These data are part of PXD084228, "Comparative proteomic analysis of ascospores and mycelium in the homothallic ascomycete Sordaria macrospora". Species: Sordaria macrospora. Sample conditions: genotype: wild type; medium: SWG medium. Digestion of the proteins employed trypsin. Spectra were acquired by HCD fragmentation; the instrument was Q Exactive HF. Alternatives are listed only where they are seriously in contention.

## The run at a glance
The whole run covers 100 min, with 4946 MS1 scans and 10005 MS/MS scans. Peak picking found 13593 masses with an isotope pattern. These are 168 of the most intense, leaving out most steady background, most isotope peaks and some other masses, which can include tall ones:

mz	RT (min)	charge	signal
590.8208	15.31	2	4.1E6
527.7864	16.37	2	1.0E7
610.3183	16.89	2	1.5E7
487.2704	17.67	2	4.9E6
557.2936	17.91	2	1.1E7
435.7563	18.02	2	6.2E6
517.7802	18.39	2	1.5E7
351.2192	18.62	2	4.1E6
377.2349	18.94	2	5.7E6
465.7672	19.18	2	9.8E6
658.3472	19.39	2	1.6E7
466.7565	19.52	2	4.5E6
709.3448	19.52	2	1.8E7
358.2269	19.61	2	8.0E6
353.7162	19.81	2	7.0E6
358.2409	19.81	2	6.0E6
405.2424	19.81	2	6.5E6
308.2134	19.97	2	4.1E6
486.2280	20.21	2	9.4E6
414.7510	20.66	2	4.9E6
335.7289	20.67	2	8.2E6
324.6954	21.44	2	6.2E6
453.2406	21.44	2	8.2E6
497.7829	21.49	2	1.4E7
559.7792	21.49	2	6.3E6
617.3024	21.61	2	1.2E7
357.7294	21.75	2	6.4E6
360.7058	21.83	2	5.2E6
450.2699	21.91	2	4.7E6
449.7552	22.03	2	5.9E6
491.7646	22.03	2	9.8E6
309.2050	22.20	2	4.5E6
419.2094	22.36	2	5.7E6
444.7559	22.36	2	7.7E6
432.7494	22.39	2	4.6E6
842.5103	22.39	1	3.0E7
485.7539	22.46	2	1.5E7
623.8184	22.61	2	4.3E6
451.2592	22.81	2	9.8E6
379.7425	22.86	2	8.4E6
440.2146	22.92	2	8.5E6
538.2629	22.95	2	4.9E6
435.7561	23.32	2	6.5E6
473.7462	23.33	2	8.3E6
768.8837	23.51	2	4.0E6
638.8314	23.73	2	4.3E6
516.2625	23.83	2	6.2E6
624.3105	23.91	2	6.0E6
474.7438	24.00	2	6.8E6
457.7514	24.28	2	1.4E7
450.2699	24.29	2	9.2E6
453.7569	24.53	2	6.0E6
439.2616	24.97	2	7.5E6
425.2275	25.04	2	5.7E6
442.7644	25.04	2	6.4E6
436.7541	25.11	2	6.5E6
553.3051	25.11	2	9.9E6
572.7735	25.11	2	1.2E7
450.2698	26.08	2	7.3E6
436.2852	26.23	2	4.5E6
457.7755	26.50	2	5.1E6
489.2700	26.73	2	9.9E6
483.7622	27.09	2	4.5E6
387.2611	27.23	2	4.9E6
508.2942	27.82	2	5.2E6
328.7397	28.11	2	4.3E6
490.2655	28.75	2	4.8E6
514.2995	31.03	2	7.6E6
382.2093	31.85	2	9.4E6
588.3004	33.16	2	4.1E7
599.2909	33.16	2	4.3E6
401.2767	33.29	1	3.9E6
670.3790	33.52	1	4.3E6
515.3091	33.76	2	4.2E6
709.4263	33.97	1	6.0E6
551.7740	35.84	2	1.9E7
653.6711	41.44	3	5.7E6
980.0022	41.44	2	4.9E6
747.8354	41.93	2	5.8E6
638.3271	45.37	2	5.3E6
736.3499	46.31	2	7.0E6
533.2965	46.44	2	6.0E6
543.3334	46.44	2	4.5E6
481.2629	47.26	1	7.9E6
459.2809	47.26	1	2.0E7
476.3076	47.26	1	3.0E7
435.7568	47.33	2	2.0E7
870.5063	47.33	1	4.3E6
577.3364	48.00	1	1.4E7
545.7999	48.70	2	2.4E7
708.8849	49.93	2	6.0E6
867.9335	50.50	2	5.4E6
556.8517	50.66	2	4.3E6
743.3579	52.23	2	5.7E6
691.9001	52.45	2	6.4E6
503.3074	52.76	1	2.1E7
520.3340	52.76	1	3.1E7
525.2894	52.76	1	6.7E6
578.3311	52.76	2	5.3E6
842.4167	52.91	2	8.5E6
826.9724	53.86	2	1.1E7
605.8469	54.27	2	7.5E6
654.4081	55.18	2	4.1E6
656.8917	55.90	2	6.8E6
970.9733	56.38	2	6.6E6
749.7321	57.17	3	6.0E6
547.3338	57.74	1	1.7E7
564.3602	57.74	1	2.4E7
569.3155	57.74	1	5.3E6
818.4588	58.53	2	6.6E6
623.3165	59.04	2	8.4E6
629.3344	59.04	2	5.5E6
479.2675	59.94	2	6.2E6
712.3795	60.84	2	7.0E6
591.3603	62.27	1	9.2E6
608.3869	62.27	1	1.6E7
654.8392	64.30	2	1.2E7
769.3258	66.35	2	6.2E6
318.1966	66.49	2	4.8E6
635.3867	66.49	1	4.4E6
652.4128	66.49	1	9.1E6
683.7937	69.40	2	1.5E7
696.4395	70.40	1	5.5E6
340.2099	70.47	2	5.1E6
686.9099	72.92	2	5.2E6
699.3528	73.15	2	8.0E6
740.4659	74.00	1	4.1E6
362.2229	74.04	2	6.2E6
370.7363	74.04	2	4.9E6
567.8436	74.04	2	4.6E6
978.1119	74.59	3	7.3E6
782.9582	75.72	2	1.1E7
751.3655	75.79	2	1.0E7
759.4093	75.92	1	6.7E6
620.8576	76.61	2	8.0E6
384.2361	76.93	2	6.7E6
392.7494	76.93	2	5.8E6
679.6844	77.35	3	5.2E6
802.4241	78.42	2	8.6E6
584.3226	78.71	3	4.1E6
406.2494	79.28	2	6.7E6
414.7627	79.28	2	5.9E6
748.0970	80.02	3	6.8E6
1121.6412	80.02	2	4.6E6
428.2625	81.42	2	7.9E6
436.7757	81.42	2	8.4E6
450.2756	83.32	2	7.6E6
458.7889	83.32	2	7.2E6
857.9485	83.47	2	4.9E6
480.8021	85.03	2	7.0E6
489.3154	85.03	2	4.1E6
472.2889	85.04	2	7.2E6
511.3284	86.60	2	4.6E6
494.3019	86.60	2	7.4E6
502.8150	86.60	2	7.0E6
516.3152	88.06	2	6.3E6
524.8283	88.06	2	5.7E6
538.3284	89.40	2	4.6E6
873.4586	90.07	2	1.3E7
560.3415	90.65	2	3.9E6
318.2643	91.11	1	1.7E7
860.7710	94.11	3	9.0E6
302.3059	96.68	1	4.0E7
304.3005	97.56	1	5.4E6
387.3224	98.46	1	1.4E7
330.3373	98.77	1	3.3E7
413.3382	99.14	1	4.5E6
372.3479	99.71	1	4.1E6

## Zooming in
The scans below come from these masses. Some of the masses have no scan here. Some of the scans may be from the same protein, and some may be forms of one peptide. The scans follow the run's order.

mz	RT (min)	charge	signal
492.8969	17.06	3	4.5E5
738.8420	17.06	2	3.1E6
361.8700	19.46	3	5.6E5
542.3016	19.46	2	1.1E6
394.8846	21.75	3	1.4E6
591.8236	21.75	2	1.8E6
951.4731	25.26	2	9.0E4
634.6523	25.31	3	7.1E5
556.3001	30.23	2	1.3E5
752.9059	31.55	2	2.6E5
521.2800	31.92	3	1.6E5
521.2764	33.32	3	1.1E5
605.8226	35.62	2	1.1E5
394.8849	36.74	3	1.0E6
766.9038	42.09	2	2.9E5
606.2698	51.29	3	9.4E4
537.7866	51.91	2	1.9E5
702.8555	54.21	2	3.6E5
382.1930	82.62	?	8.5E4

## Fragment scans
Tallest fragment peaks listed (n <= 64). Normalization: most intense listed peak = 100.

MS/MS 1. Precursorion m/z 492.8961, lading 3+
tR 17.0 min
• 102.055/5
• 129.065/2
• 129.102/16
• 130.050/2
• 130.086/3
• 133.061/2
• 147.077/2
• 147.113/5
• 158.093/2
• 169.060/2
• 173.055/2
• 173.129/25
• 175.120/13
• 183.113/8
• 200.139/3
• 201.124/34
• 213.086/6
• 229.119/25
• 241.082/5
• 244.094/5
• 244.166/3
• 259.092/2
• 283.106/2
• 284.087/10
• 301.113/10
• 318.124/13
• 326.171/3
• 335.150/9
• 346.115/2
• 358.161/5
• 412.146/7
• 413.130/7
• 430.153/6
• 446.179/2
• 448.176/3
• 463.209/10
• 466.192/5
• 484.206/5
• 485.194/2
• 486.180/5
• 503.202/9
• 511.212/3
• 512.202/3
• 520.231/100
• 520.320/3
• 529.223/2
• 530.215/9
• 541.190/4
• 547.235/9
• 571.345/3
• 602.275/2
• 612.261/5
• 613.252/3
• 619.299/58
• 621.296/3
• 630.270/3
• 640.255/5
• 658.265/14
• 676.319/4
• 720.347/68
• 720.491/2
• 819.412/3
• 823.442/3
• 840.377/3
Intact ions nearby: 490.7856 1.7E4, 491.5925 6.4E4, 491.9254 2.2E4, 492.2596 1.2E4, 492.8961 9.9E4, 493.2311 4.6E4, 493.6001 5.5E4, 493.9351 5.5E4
Peptide: VEEGDQVTVGQC[Carbamidomethyl]R
Match confidence: near certain, 99%
From: Small ribosomal subunit protein uS17 N-terminal domain-containing protein (SMACR_02834, A0A8S8ZVD6)
Annotated peaks: 520.231 [y4]; 720.347 [y6]; 619.299 [y5]; 201.124 [a2]; 229.119 [b2]; 658.265 [b6]; 175.120 [y1]; 318.124 [y2-17]; 301.113 [internal-GDQ]; 463.209 [y3]; 530.215 [b5]; 503.202 [y4-17]; 335.150 [y2]; 640.255 [b6-18]; 244.094 [internal-DQ]; 102.055 [imm E]; 358.161 [b3]; 241.082 [internal-EE-18]; 819.412 [y7]; 512.202 [b5-18]; 840.377 [b8-18]; 630.270 [a6]; 602.275 [y5-17]; 173.055 [internal-GD]; 158.093 [y1-17]; 446.179 [y3-17]; 259.092 [internal-EE]

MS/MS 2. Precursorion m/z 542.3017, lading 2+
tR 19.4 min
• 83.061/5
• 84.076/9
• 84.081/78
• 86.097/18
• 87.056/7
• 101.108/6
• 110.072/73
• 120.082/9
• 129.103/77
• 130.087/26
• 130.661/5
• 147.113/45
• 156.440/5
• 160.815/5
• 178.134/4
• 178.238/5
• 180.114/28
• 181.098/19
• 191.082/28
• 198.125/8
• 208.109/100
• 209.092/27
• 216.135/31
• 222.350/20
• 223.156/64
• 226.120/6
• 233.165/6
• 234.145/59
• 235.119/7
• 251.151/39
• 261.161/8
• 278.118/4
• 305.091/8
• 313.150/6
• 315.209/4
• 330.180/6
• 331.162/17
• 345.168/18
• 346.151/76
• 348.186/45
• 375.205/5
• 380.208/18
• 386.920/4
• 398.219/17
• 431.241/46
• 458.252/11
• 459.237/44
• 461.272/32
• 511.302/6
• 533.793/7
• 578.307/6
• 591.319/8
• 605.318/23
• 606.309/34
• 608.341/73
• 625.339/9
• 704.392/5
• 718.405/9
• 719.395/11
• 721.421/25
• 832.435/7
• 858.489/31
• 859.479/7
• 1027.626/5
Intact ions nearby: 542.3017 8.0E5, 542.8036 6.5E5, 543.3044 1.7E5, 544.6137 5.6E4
Peptide: QPHIFLNSK
Match confidence: near certain, 99%
From: Small ribosomal subunit protein uS17 N-terminal domain-containing protein (SMACR_02834, A0A8S8ZVD6)
Annotated peaks: 208.109 [b2-18]; 84.081 [imm K-17]; 129.103 [y1-18]; 346.151 [b3-17]; 608.341 [y5]; 110.072 [imm H]; 223.156 [internal-HI-28]; 234.145 [y2]; 147.113 [y1]; 348.186 [y3]; 459.237 [b4-17]; 251.151 [internal-HI]; 606.309 [b5-17]; 461.272 [y4]; 858.489 [y7]; 216.135 [y2-18]; 209.092 [b2-17]; 130.087 [y1-17]; 721.421 [y6]; 605.318 [b5-18]; 345.168 [b3-18]; 86.097 [imm L/I]; 398.219 [internal-HIF]; 331.162 [y3-17]; 719.395 [b6-17]; 458.252 [b4-18]; 120.082 [imm F]; 718.405 [b6-18]; 591.319 [y5-17]; 198.125 [a2]; 261.161 [internal-IF]; 235.119 [internal-PH]; 87.056 [imm N]; 832.435 [b7-18]; 533.793 [precursor-17^2]; 511.302 [internal-HIFL]; 330.180 [y3-18]; 101.108 [imm K]; 226.120 [b2]; 233.165 [internal-IF-28]; 375.205 [internal-FLN]; 704.392 [y6-17]

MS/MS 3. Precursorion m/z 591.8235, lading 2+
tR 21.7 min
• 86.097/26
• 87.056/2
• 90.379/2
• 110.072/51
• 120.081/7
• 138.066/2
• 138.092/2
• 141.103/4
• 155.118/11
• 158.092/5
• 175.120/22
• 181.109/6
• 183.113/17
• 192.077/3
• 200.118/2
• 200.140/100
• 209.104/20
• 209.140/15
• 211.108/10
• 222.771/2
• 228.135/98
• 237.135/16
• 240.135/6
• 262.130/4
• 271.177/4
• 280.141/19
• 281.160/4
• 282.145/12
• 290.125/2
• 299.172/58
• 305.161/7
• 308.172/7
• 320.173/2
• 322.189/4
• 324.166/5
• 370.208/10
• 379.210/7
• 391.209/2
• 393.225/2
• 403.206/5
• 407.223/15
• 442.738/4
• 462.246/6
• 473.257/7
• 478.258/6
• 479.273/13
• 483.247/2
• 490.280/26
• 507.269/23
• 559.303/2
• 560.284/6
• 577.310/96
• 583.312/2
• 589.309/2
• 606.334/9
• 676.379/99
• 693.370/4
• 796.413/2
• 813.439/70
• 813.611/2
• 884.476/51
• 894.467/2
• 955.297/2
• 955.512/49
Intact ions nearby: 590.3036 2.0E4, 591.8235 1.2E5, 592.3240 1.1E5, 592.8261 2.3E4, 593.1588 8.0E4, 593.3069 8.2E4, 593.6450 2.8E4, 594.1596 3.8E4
Peptide: NLAAHVSPAFR
Match confidence: near certain, 99%
From: Small ribosomal subunit protein uS17 N-terminal domain-containing protein (SMACR_02834, A0A8S8ZVD6)
Annotated peaks: 200.140 [a2]; 676.379 [y6]; 228.135 [b2]; 577.310 [y5]; 813.439 [y7]; 299.172 [b3]; 884.476 [y8]; 110.072 [imm H]; 955.512 [y9]; 86.097 [imm L/I]; 490.280 [y4]; 507.269 [b5]; 175.120 [y1]; 209.104 [internal-AH]; 280.141 [internal-AAH]; 237.135 [internal-HV]; 209.140 [internal-HV-28]; 407.223 [y7^2]; 479.273 [a5]; 282.145 [b3-17]; 211.108 [b2-17]; 370.208 [b4]; 606.334 [b6]; 473.257 [y4-17]; 308.172 [internal-AHV]; 379.210 [internal-AAHV]; 305.161 [y2-17]; 120.081 [imm F]; 181.109 [internal-AH-28]; 560.284 [y5-17]; 478.258 [y9^2]; 324.166 [internal-HVS]; 158.092 [y1-17]; 271.177 [a3]; 322.189 [y2]; 281.160 [b3-18]; 693.370 [b7]; 442.738 [y8^2]; 589.309 [b6-17]; 393.225 [y3]; 583.312 [precursor-17^2]; 87.056 [a1]; 559.303 [y5-18]; 796.413 [y7-17]

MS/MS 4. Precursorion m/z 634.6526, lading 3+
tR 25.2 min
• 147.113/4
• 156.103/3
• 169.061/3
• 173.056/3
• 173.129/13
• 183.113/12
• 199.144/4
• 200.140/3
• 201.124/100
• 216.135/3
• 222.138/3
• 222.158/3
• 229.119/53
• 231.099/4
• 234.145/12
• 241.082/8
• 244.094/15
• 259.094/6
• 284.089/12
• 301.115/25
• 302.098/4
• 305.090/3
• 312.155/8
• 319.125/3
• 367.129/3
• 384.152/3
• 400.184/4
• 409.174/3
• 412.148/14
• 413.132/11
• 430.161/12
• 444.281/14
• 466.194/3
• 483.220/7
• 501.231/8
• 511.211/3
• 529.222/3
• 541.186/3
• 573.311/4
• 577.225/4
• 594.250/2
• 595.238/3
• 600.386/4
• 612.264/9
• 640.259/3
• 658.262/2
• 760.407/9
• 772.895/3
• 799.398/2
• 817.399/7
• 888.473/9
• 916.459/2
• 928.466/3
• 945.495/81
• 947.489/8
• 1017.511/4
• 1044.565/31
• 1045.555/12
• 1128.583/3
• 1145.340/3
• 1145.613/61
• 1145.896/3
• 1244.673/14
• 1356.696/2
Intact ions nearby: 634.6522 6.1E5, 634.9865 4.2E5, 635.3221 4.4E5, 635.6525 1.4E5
Compared with scan 1, this peptide measures about 425.27 Da heavier. The peaks in common include that scan's b2 and b6. Moved by the same mass: that scan's y1 to 600.386 (y5 here), y2 to 760.407 (y6 here), y3 to 888.473 (y7 here), y4 to 945.495 (y8 here), y5 to 1044.565 (y9 here).
Peptide: VEEGDQVTVGQC[Carbamidomethyl]RPLSK
Match confidence: near certain, 99%
From: Small ribosomal subunit protein uS17 N-terminal domain-containing protein (SMACR_02834, A0A8S8ZVD6)
Annotated peaks: 201.124 [a2]; 945.495 [y8]; 1145.613 [y10]; 229.119 [b2]; 1044.565 [y9]; 301.115 [internal-GDQ]; 244.094 [internal-DQ]; 444.281 [y4]; 1244.673 [y11]; 234.145 [y2]; 284.089 [internal-EGD-18]; 430.161 [internal-EGDQ]; 760.407 [y6]; 888.473 [y7]; 241.082 [internal-EE-18]; 259.094 [internal-EE]; 147.113 [y1]; 400.184 [internal-GDQV]; 573.311 [y10^2]; 600.386 [y5]; 231.099 [internal-EE-28]; 302.098 [internal-EGD]; 928.466 [y8-17]; 1128.583 [y10-17]; 173.056 [internal-GD]; 640.259 [b6-18]; 772.895 [y14^2]; 216.135 [y2-18]; 658.262 [b6]

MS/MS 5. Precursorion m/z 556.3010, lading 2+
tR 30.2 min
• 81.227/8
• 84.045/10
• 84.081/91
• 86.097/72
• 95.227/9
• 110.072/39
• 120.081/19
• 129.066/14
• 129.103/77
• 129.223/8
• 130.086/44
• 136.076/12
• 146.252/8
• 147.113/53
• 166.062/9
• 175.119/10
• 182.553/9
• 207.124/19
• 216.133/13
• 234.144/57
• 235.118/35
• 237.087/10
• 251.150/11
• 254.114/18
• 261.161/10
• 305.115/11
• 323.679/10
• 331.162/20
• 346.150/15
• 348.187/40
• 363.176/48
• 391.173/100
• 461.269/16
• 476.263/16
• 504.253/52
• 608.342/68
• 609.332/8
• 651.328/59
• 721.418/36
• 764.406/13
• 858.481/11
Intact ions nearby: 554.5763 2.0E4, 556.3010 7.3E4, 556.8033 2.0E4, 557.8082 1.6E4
Against scan 2, the neutral mass is about 28.00 Da heavier. Shared peaks include scan 2's y1, y2, y3, y4, y5, y6 and y7. Moved by the same mass: scan 2's b2 to 254.114.
Peptide: [Formyl]-QPHIFLNSK
Match confidence: very likely, 85%
From: Small ribosomal subunit protein uS17 N-terminal domain-containing protein (SMACR_02834, A0A8S8ZVD6)
Annotated peaks: 391.173 [b3]; 84.081 [imm K-17]; 129.103 [y1-18]; 86.097 [imm L/I]; 608.342 [y5]; 651.328 [b5]; 234.144 [y2]; 147.113 [y1]; 504.253 [b4]; 363.176 [a3]; 130.086 [y1-17]; 348.187 [y3]; 110.072 [imm H]; 721.418 [y6]; 235.118 [internal-PH]; 331.162 [y3-17]; 120.081 [imm F]; 207.124 [internal-PH-28]; 254.114 [b2]; 476.263 [a4]; 461.269 [y4]; 129.066 [a1]; 216.133 [y2-18]; 764.406 [b6]; 251.150 [internal-HI]; 858.481 [y7]; 84.045 [imm Q-17]; 237.087 [b2-17]; 261.161 [internal-IF]

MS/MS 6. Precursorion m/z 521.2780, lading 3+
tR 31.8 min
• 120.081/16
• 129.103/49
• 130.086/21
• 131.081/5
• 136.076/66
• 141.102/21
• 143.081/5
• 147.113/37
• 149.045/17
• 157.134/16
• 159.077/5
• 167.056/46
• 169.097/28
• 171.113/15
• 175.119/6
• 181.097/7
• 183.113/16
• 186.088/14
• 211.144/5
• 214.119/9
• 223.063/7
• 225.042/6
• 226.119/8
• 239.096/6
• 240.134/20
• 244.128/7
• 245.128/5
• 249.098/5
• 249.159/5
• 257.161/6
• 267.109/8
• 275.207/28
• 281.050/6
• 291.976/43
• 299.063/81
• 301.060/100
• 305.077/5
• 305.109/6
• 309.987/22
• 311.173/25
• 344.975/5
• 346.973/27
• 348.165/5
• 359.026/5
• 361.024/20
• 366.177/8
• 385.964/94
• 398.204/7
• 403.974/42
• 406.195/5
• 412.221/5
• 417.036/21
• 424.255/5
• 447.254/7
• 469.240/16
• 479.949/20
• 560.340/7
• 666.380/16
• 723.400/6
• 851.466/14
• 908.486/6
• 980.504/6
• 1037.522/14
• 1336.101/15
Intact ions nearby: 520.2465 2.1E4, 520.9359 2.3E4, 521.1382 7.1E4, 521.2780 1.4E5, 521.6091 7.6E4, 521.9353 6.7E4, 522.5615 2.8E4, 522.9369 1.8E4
Peptide: TPAAAIEGQYID[Carbamidomethyl]KK
Match confidence: toss-up, 45%
Other contenders: [Carbamidomethyl]-TPAAAIEGQYIDKK, long shot, 25%
These differ only in where the modification sits.
From: Small ribosomal subunit protein uS17 N-terminal domain-containing protein (SMACR_02834, A0A8S8ZVD6), if the peptide is right
Annotated peaks for the leading candidate: 136.076 [imm Y]; 129.103 [y1-18]; 147.113 [y1]; 275.207 [y2]; 130.086 [y1-17]; 171.113 [a2]; 1037.522 [y8]; 851.466 [y6]; 181.097 [b2-18]; 447.254 [y3]; 560.340 [y4]; 723.400 [y5]; 908.486 [y7]; 412.221 [b5]

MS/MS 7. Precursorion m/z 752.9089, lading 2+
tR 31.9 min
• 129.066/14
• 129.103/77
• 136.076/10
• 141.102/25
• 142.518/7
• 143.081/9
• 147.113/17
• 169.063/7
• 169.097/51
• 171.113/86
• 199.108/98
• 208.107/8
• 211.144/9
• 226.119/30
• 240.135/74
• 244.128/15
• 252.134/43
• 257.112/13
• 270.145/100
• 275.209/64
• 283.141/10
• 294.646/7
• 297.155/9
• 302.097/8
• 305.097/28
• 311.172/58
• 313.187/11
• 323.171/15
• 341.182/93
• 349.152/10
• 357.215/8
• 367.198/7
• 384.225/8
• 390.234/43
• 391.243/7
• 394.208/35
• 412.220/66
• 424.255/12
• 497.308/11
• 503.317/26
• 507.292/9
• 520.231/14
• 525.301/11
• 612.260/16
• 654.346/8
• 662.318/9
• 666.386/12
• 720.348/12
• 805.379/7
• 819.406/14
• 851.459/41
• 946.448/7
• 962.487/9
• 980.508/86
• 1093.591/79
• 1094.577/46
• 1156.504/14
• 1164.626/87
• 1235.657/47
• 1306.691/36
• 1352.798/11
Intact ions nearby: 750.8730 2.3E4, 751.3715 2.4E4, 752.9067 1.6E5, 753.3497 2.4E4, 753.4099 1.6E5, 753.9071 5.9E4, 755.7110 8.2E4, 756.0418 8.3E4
Peptide: TPAAAIEGQYIDKK
Match confidence: near certain, 99%
From: Small ribosomal subunit protein uS17 N-terminal domain-containing protein (SMACR_02834, A0A8S8ZVD6)
Annotated peaks: 270.145 [b3]; 199.108 [b2]; 341.182 [b4]; 1164.626 [y10]; 980.508 [y8]; 171.113 [a2]; 1093.591 [y9]; 129.103 [y1-18]; 240.135 [internal-PAA]; 412.220 [b5]; 275.209 [y2]; 311.172 [internal-PAAA]; 169.097 [internal-PA]; 1235.657 [y11]; 390.234 [y3]; 252.134 [b3-18]; 851.459 [y7]; 1306.691 [y12]; 394.208 [b5-18]; 503.317 [y4]; 141.102 [internal-PA-28]; 147.113 [y1]; 244.128 [internal-DK]; 323.171 [b4-18]; 424.255 [internal-PAAAI]; 666.386 [y5]; 497.308 [a6]; 313.187 [a4]; 525.301 [b6]; 136.076 [imm Y]; 349.152 [internal-GQY]; 962.487 [y8-18]; 507.292 [b6-18]; 143.081 [internal-AA]; 654.346 [b7]; 357.215 [internal-IDK]; 384.225 [a5]

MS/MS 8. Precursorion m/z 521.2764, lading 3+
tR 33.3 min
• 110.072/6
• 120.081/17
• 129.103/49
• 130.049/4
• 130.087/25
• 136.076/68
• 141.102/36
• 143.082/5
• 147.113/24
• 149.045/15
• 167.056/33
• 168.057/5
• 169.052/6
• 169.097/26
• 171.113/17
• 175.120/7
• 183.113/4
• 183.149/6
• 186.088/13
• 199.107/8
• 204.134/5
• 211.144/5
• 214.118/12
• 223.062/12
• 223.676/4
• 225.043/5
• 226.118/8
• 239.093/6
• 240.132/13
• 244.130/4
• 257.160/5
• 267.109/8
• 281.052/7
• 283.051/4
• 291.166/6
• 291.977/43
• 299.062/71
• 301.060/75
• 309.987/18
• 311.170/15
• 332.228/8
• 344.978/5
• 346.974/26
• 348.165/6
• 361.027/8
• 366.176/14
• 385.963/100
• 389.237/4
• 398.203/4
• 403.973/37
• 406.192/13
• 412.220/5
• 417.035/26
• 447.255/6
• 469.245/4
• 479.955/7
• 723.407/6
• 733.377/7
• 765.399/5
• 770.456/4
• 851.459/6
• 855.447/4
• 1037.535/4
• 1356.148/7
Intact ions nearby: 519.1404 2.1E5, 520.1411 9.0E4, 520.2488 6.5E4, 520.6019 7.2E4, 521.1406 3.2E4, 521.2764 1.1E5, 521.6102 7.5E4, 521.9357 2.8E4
Relative to scan 7, this peptide measures about 57.00 Da heavier. Recurring here: that scan's b2, b5 and y1. Shifted by that mass: scan 7's y5 to 723.407, y8 to 1037.535.
Peptide: TPAAAIEGQYIDK[Carbamidomethyl]K
Match confidence: toss-up, 60%
Other contenders: TPAAAIEGQYID[Carbamidomethyl]KK, long shot, 15%
These differ only in where the modification sits.
From: Small ribosomal subunit protein uS17 N-terminal domain-containing protein (SMACR_02834, A0A8S8ZVD6), if the peptide is right
Annotated peaks for the leading candidate: 136.076 [imm Y]; 129.103 [y1-18]; 130.087 [y1-17]; 147.113 [y1]; 171.113 [a2]; 332.228 [y2]; 199.107 [b2]; 851.459 [y6]; 447.255 [y3]; 723.407 [y5]; 412.220 [b5]; 1037.535 [y8]

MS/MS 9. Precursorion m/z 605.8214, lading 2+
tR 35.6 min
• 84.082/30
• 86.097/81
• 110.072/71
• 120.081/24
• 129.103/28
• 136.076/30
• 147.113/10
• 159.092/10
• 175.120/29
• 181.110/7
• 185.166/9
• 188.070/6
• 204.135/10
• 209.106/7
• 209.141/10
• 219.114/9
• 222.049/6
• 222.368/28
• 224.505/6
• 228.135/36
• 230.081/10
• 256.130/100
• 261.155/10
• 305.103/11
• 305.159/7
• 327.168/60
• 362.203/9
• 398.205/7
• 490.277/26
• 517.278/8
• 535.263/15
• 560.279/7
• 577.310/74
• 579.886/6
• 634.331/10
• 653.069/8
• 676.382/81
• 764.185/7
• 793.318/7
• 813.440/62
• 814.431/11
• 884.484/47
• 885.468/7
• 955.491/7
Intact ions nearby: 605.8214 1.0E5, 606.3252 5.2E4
Relative to scan 3, the neutral mass is about 28.00 Da heavier. The peaks in common include that scan's y1, y4, y5, y6, y7 and y8. Moved by the same mass: that scan's b2 to 256.130, b3 to 327.168, b4 to 398.205, b5 to 535.263, b6 to 634.331.
Peptide: [Formyl]-NLAAHVSPAFR
Match confidence: very likely, 85%
From: Small ribosomal subunit protein uS17 N-terminal domain-containing protein (SMACR_02834, A0A8S8ZVD6)
Annotated peaks: 256.130 [b2]; 86.097 [imm L/I]; 676.382 [y6]; 577.310 [y5]; 110.072 [imm H]; 813.440 [y7]; 327.168 [b3]; 884.484 [y8]; 228.135 [a2]; 175.120 [y1]; 490.277 [y4]; 120.081 [imm F]; 535.263 [b5]; 634.331 [b6]; 219.114 [internal-AF]; 398.205 [b4]; 560.279 [y5-17]; 209.106 [internal-AH]; 181.110 [internal-AH-28]; 305.159 [y2-17]

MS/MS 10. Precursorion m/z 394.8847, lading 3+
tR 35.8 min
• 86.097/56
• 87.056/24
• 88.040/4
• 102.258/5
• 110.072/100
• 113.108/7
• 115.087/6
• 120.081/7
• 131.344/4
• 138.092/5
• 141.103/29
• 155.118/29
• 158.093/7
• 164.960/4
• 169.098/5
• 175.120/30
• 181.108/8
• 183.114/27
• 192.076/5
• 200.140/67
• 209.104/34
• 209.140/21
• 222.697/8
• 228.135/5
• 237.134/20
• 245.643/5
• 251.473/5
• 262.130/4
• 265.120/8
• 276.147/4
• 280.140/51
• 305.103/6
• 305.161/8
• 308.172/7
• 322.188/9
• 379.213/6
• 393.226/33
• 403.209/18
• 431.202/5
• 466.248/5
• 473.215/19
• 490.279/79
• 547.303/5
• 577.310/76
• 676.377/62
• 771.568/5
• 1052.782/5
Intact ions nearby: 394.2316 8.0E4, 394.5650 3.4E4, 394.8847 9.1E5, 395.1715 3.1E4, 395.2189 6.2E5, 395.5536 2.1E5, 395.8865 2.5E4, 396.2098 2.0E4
Same neutral mass as scan 3, at another charge, but 14 min later. The peaks in common include that scan's b2, y1, y2, y3, y4, y5 and y6.
Peptide: NLAAHVSPAFR
Match confidence: near certain, 99%
From: Small ribosomal subunit protein uS17 N-terminal domain-containing protein (SMACR_02834, A0A8S8ZVD6)
Annotated peaks: 110.072 [imm H]; 490.279 [y4]; 577.310 [y5]; 200.140 [a2]; 676.377 [y6]; 86.097 [imm L/I]; 280.140 [internal-AAH]; 209.104 [internal-AH]; 393.226 [y3]; 175.120 [y1]; 141.103 [internal-PA-28]; 87.056 [a1]; 209.140 [internal-HV-28]; 237.134 [internal-HV]; 322.188 [y2]; 305.161 [y2-17]; 181.108 [internal-AH-28]; 308.172 [internal-AHV]; 120.081 [imm F]; 158.093 [y1-17]; 379.213 [internal-AAHV]; 169.098 [internal-PA]; 245.643 [y4^2]; 228.135 [b2]

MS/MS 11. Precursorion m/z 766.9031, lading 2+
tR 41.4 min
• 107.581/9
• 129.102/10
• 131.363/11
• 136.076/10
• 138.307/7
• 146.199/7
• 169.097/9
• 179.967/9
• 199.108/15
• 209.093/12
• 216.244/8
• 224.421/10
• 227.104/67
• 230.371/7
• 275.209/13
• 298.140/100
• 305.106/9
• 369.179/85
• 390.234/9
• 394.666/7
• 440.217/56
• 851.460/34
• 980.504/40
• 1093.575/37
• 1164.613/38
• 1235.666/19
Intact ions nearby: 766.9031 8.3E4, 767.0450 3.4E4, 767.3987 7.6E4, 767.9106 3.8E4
Compared with scan 7, the neutral mass is about 27.99 Da heavier. Recurring here: scan 7's y2, y3, y7, y8, y9, y10 and y11. Moved by the same mass: that scan's b2 to 227.104, b3 to 298.140, b4 to 369.179, b5 to 440.217.
Peptide: [Formyl]-TPAAAIEGQYIDKK
Match confidence: very likely, 90%
From: Small ribosomal subunit protein uS17 N-terminal domain-containing protein (SMACR_02834, A0A8S8ZVD6)
Annotated peaks: 298.140 [b3]; 369.179 [b4]; 227.104 [b2]; 440.217 [b5]; 980.504 [y8]; 1164.613 [y10]; 1093.575 [y9]; 851.460 [y7]; 1235.666 [y11]; 199.108 [a2]; 275.209 [y2]; 209.093 [b2-18]; 129.102 [y1-18]; 136.076 [imm Y]; 169.097 [internal-PA]; 390.234 [y3]

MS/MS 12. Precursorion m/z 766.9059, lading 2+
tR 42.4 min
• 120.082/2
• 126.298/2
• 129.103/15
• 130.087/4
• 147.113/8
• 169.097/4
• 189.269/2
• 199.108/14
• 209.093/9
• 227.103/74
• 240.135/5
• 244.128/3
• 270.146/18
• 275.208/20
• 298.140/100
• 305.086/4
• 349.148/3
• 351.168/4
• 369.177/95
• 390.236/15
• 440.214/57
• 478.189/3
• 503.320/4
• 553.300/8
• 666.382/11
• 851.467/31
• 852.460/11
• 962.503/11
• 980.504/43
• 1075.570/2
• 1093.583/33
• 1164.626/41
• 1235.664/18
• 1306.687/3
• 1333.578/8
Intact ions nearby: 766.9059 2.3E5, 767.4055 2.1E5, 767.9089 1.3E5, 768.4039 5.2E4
The same precursor as scan 11. The peaks in common include scan 11's b5, y2, y3, y7, y8, y9, y10 and y11.
Peptide: [Formyl]-TPAAAIEGQYIDKK
Match confidence: very likely, 90%
From: Small ribosomal subunit protein uS17 N-terminal domain-containing protein (SMACR_02834, A0A8S8ZVD6)
Annotated peaks: 298.140 [b3]; 369.177 [b4]; 227.103 [b2]; 440.214 [b5]; 980.504 [y8]; 1164.626 [y10]; 1093.583 [y9]; 851.467 [y7]; 275.208 [y2]; 1235.664 [y11]; 270.146 [a3]; 129.103 [y1-18]; 390.236 [y3]; 199.108 [a2]; 666.382 [y5]; 962.503 [y8-18]; 209.093 [b2-18]; 147.113 [y1]; 553.300 [b6]; 240.135 [internal-PAA]; 169.097 [internal-PA]; 351.168 [b4-18]; 130.087 [y1-17]; 503.320 [y4]; 349.148 [internal-GQY]; 244.128 [internal-DK]; 1075.570 [y9-18]

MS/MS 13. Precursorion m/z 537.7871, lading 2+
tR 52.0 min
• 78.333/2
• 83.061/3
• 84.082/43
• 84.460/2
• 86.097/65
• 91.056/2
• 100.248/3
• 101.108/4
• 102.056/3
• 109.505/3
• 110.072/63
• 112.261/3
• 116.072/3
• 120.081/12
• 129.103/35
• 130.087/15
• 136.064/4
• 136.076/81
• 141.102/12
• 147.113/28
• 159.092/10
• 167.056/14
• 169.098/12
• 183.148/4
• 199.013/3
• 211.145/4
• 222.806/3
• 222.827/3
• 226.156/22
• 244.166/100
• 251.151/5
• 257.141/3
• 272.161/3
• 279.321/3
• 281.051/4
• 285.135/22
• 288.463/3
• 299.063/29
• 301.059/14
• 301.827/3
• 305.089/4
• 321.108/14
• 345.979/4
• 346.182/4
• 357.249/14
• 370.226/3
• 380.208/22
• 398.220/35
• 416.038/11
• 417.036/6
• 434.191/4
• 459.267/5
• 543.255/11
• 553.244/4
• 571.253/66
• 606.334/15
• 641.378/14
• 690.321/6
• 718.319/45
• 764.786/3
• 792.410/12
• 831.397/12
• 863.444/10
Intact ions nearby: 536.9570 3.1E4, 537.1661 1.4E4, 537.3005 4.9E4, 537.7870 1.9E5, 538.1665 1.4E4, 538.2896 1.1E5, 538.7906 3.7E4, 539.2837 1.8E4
Peptide: [Formyl]-EYLHFIPK
Match confidence: very likely, 90%
From: Small ribosomal subunit protein uS17 N-terminal domain-containing protein (SMACR_02834, A0A8S8ZVD6)
Annotated peaks: 244.166 [y2]; 136.076 [imm Y]; 571.253 [b4]; 86.097 [imm L/I]; 110.072 [imm H]; 718.319 [b5]; 84.082 [imm K-17]; 398.220 [internal-LHF]; 129.103 [y1-18]; 147.113 [y1]; 285.135 [internal-HF]; 226.156 [y2-18]; 130.087 [y1-17]; 641.378 [y5]; 357.249 [y3]; 321.108 [b2]; 120.081 [imm F]; 831.397 [b6]; 543.255 [a4]; 690.321 [a5]; 459.267 [y7^2]; 251.151 [internal-LH]; 434.191 [b3]; 101.108 [imm K]; 553.244 [b4-18]; 183.148 [internal-IP-28]; 211.145 [internal-IP]; 257.141 [internal-HF-28]; 102.056 [imm E]

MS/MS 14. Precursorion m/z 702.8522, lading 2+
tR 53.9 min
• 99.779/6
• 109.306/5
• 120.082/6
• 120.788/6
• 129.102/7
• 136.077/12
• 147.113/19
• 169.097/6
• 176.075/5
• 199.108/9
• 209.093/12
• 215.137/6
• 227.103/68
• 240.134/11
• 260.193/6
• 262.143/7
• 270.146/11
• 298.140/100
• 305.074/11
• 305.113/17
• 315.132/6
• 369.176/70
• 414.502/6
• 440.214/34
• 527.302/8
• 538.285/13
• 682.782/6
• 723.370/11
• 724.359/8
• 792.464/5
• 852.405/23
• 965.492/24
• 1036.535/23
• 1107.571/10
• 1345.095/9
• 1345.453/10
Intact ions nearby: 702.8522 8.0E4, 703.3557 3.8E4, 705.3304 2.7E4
Compared with scan 11, the neutral mass is about 128.10 Da lighter. Recurring here: scan 11's b2, b3, b4 and b5. Shifted by that mass: scan 11's y7 to 723.370 (y6 here), y8 to 852.405 (y7 here), y9 to 965.492 (y8 here), y10 to 1036.535 (y9 here), y11 to 1107.571 (y10 here).
Peptide: [Formyl]-TPAAAIEGQYIDK
Match confidence: very likely, 90%
From: Small ribosomal subunit protein uS17 N-terminal domain-containing protein (SMACR_02834, A0A8S8ZVD6)
Annotated peaks: 298.140 [b3]; 369.176 [b4]; 227.103 [b2]; 440.214 [b5]; 965.492 [y8]; 852.405 [y7]; 1036.535 [y9]; 147.113 [y1]; 538.285 [y4]; 209.093 [b2-18]; 136.077 [imm Y]; 723.370 [y6]; 270.146 [a3]; 240.134 [internal-PAA]; 1107.571 [y10]; 199.108 [a2]; 262.143 [y2]; 129.102 [y1-18]; 315.132 [internal-EGQ]; 169.097 [internal-PA]

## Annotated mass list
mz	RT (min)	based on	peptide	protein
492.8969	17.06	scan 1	VEEGDQVTVGQC[Carbamidomethyl]R	Small ribosomal subunit protein uS17 N-terminal domain-containing protein (A0A8S8ZVD6)
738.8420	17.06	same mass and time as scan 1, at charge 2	VEEGDQVTVGQC[Carbamidomethyl]R	Small ribosomal subunit protein uS17 N-terminal domain-containing protein (A0A8S8ZVD6)
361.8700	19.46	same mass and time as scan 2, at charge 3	QPHIFLNSK	Small ribosomal subunit protein uS17 N-terminal domain-containing protein (A0A8S8ZVD6)
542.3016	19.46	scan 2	QPHIFLNSK	Small ribosomal subunit protein uS17 N-terminal domain-containing protein (A0A8S8ZVD6)
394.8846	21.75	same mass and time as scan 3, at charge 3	NLAAHVSPAFR	Small ribosomal subunit protein uS17 N-terminal domain-containing protein (A0A8S8ZVD6)
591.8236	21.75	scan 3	NLAAHVSPAFR	Small ribosomal subunit protein uS17 N-terminal domain-containing protein (A0A8S8ZVD6)
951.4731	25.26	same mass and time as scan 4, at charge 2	VEEGDQVTVGQC[Carbamidomethyl]RPLSK	Small ribosomal subunit protein uS17 N-terminal domain-containing protein (A0A8S8ZVD6)
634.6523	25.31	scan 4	VEEGDQVTVGQC[Carbamidomethyl]RPLSK	Small ribosomal subunit protein uS17 N-terminal domain-containing protein (A0A8S8ZVD6)
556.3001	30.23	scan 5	[Formyl]-QPHIFLNSK	Small ribosomal subunit protein uS17 N-terminal domain-containing protein (A0A8S8ZVD6)
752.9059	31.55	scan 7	TPAAAIEGQYIDKK	Small ribosomal subunit protein uS17 N-terminal domain-containing protein (A0A8S8ZVD6)
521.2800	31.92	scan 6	TPAAAIEGQYID[Carbamidomethyl]KK (only a guess)	Small ribosomal subunit protein uS17 N-terminal domain-containing protein (A0A8S8ZVD6), if the peptide is right
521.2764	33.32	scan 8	TPAAAIEGQYIDK[Carbamidomethyl]K (uncertain)	Small ribosomal subunit protein uS17 N-terminal domain-containing protein (A0A8S8ZVD6), if the peptide is right
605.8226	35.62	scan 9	[Formyl]-NLAAHVSPAFR	Small ribosomal subunit protein uS17 N-terminal domain-containing protein (A0A8S8ZVD6)
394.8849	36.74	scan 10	NLAAHVSPAFR	Small ribosomal subunit protein uS17 N-terminal domain-containing protein (A0A8S8ZVD6)
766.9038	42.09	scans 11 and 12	[Formyl]-TPAAAIEGQYIDKK	Small ribosomal subunit protein uS17 N-terminal domain-containing protein (A0A8S8ZVD6)
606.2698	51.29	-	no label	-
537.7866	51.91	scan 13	[Formyl]-EYLHFIPK	Small ribosomal subunit protein uS17 N-terminal domain-containing protein (A0A8S8ZVD6)
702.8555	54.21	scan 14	[Formyl]-TPAAAIEGQYIDK	Small ribosomal subunit protein uS17 N-terminal domain-containing protein (A0A8S8ZVD6)
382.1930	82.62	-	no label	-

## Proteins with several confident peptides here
- Scans 1, 2, 3, 4, 5, 7, 9, 10, 11, 12, 13 and 14: 7 peptides of Small ribosomal subunit protein uS17 N-terminal domain-containing protein (SMACR_02834, A0A8S8ZVD6). These scans cover residues 16-24, 49-62, 94-101 and 111-138 of its 161 residues. Scans 6 and 8 may belong here too.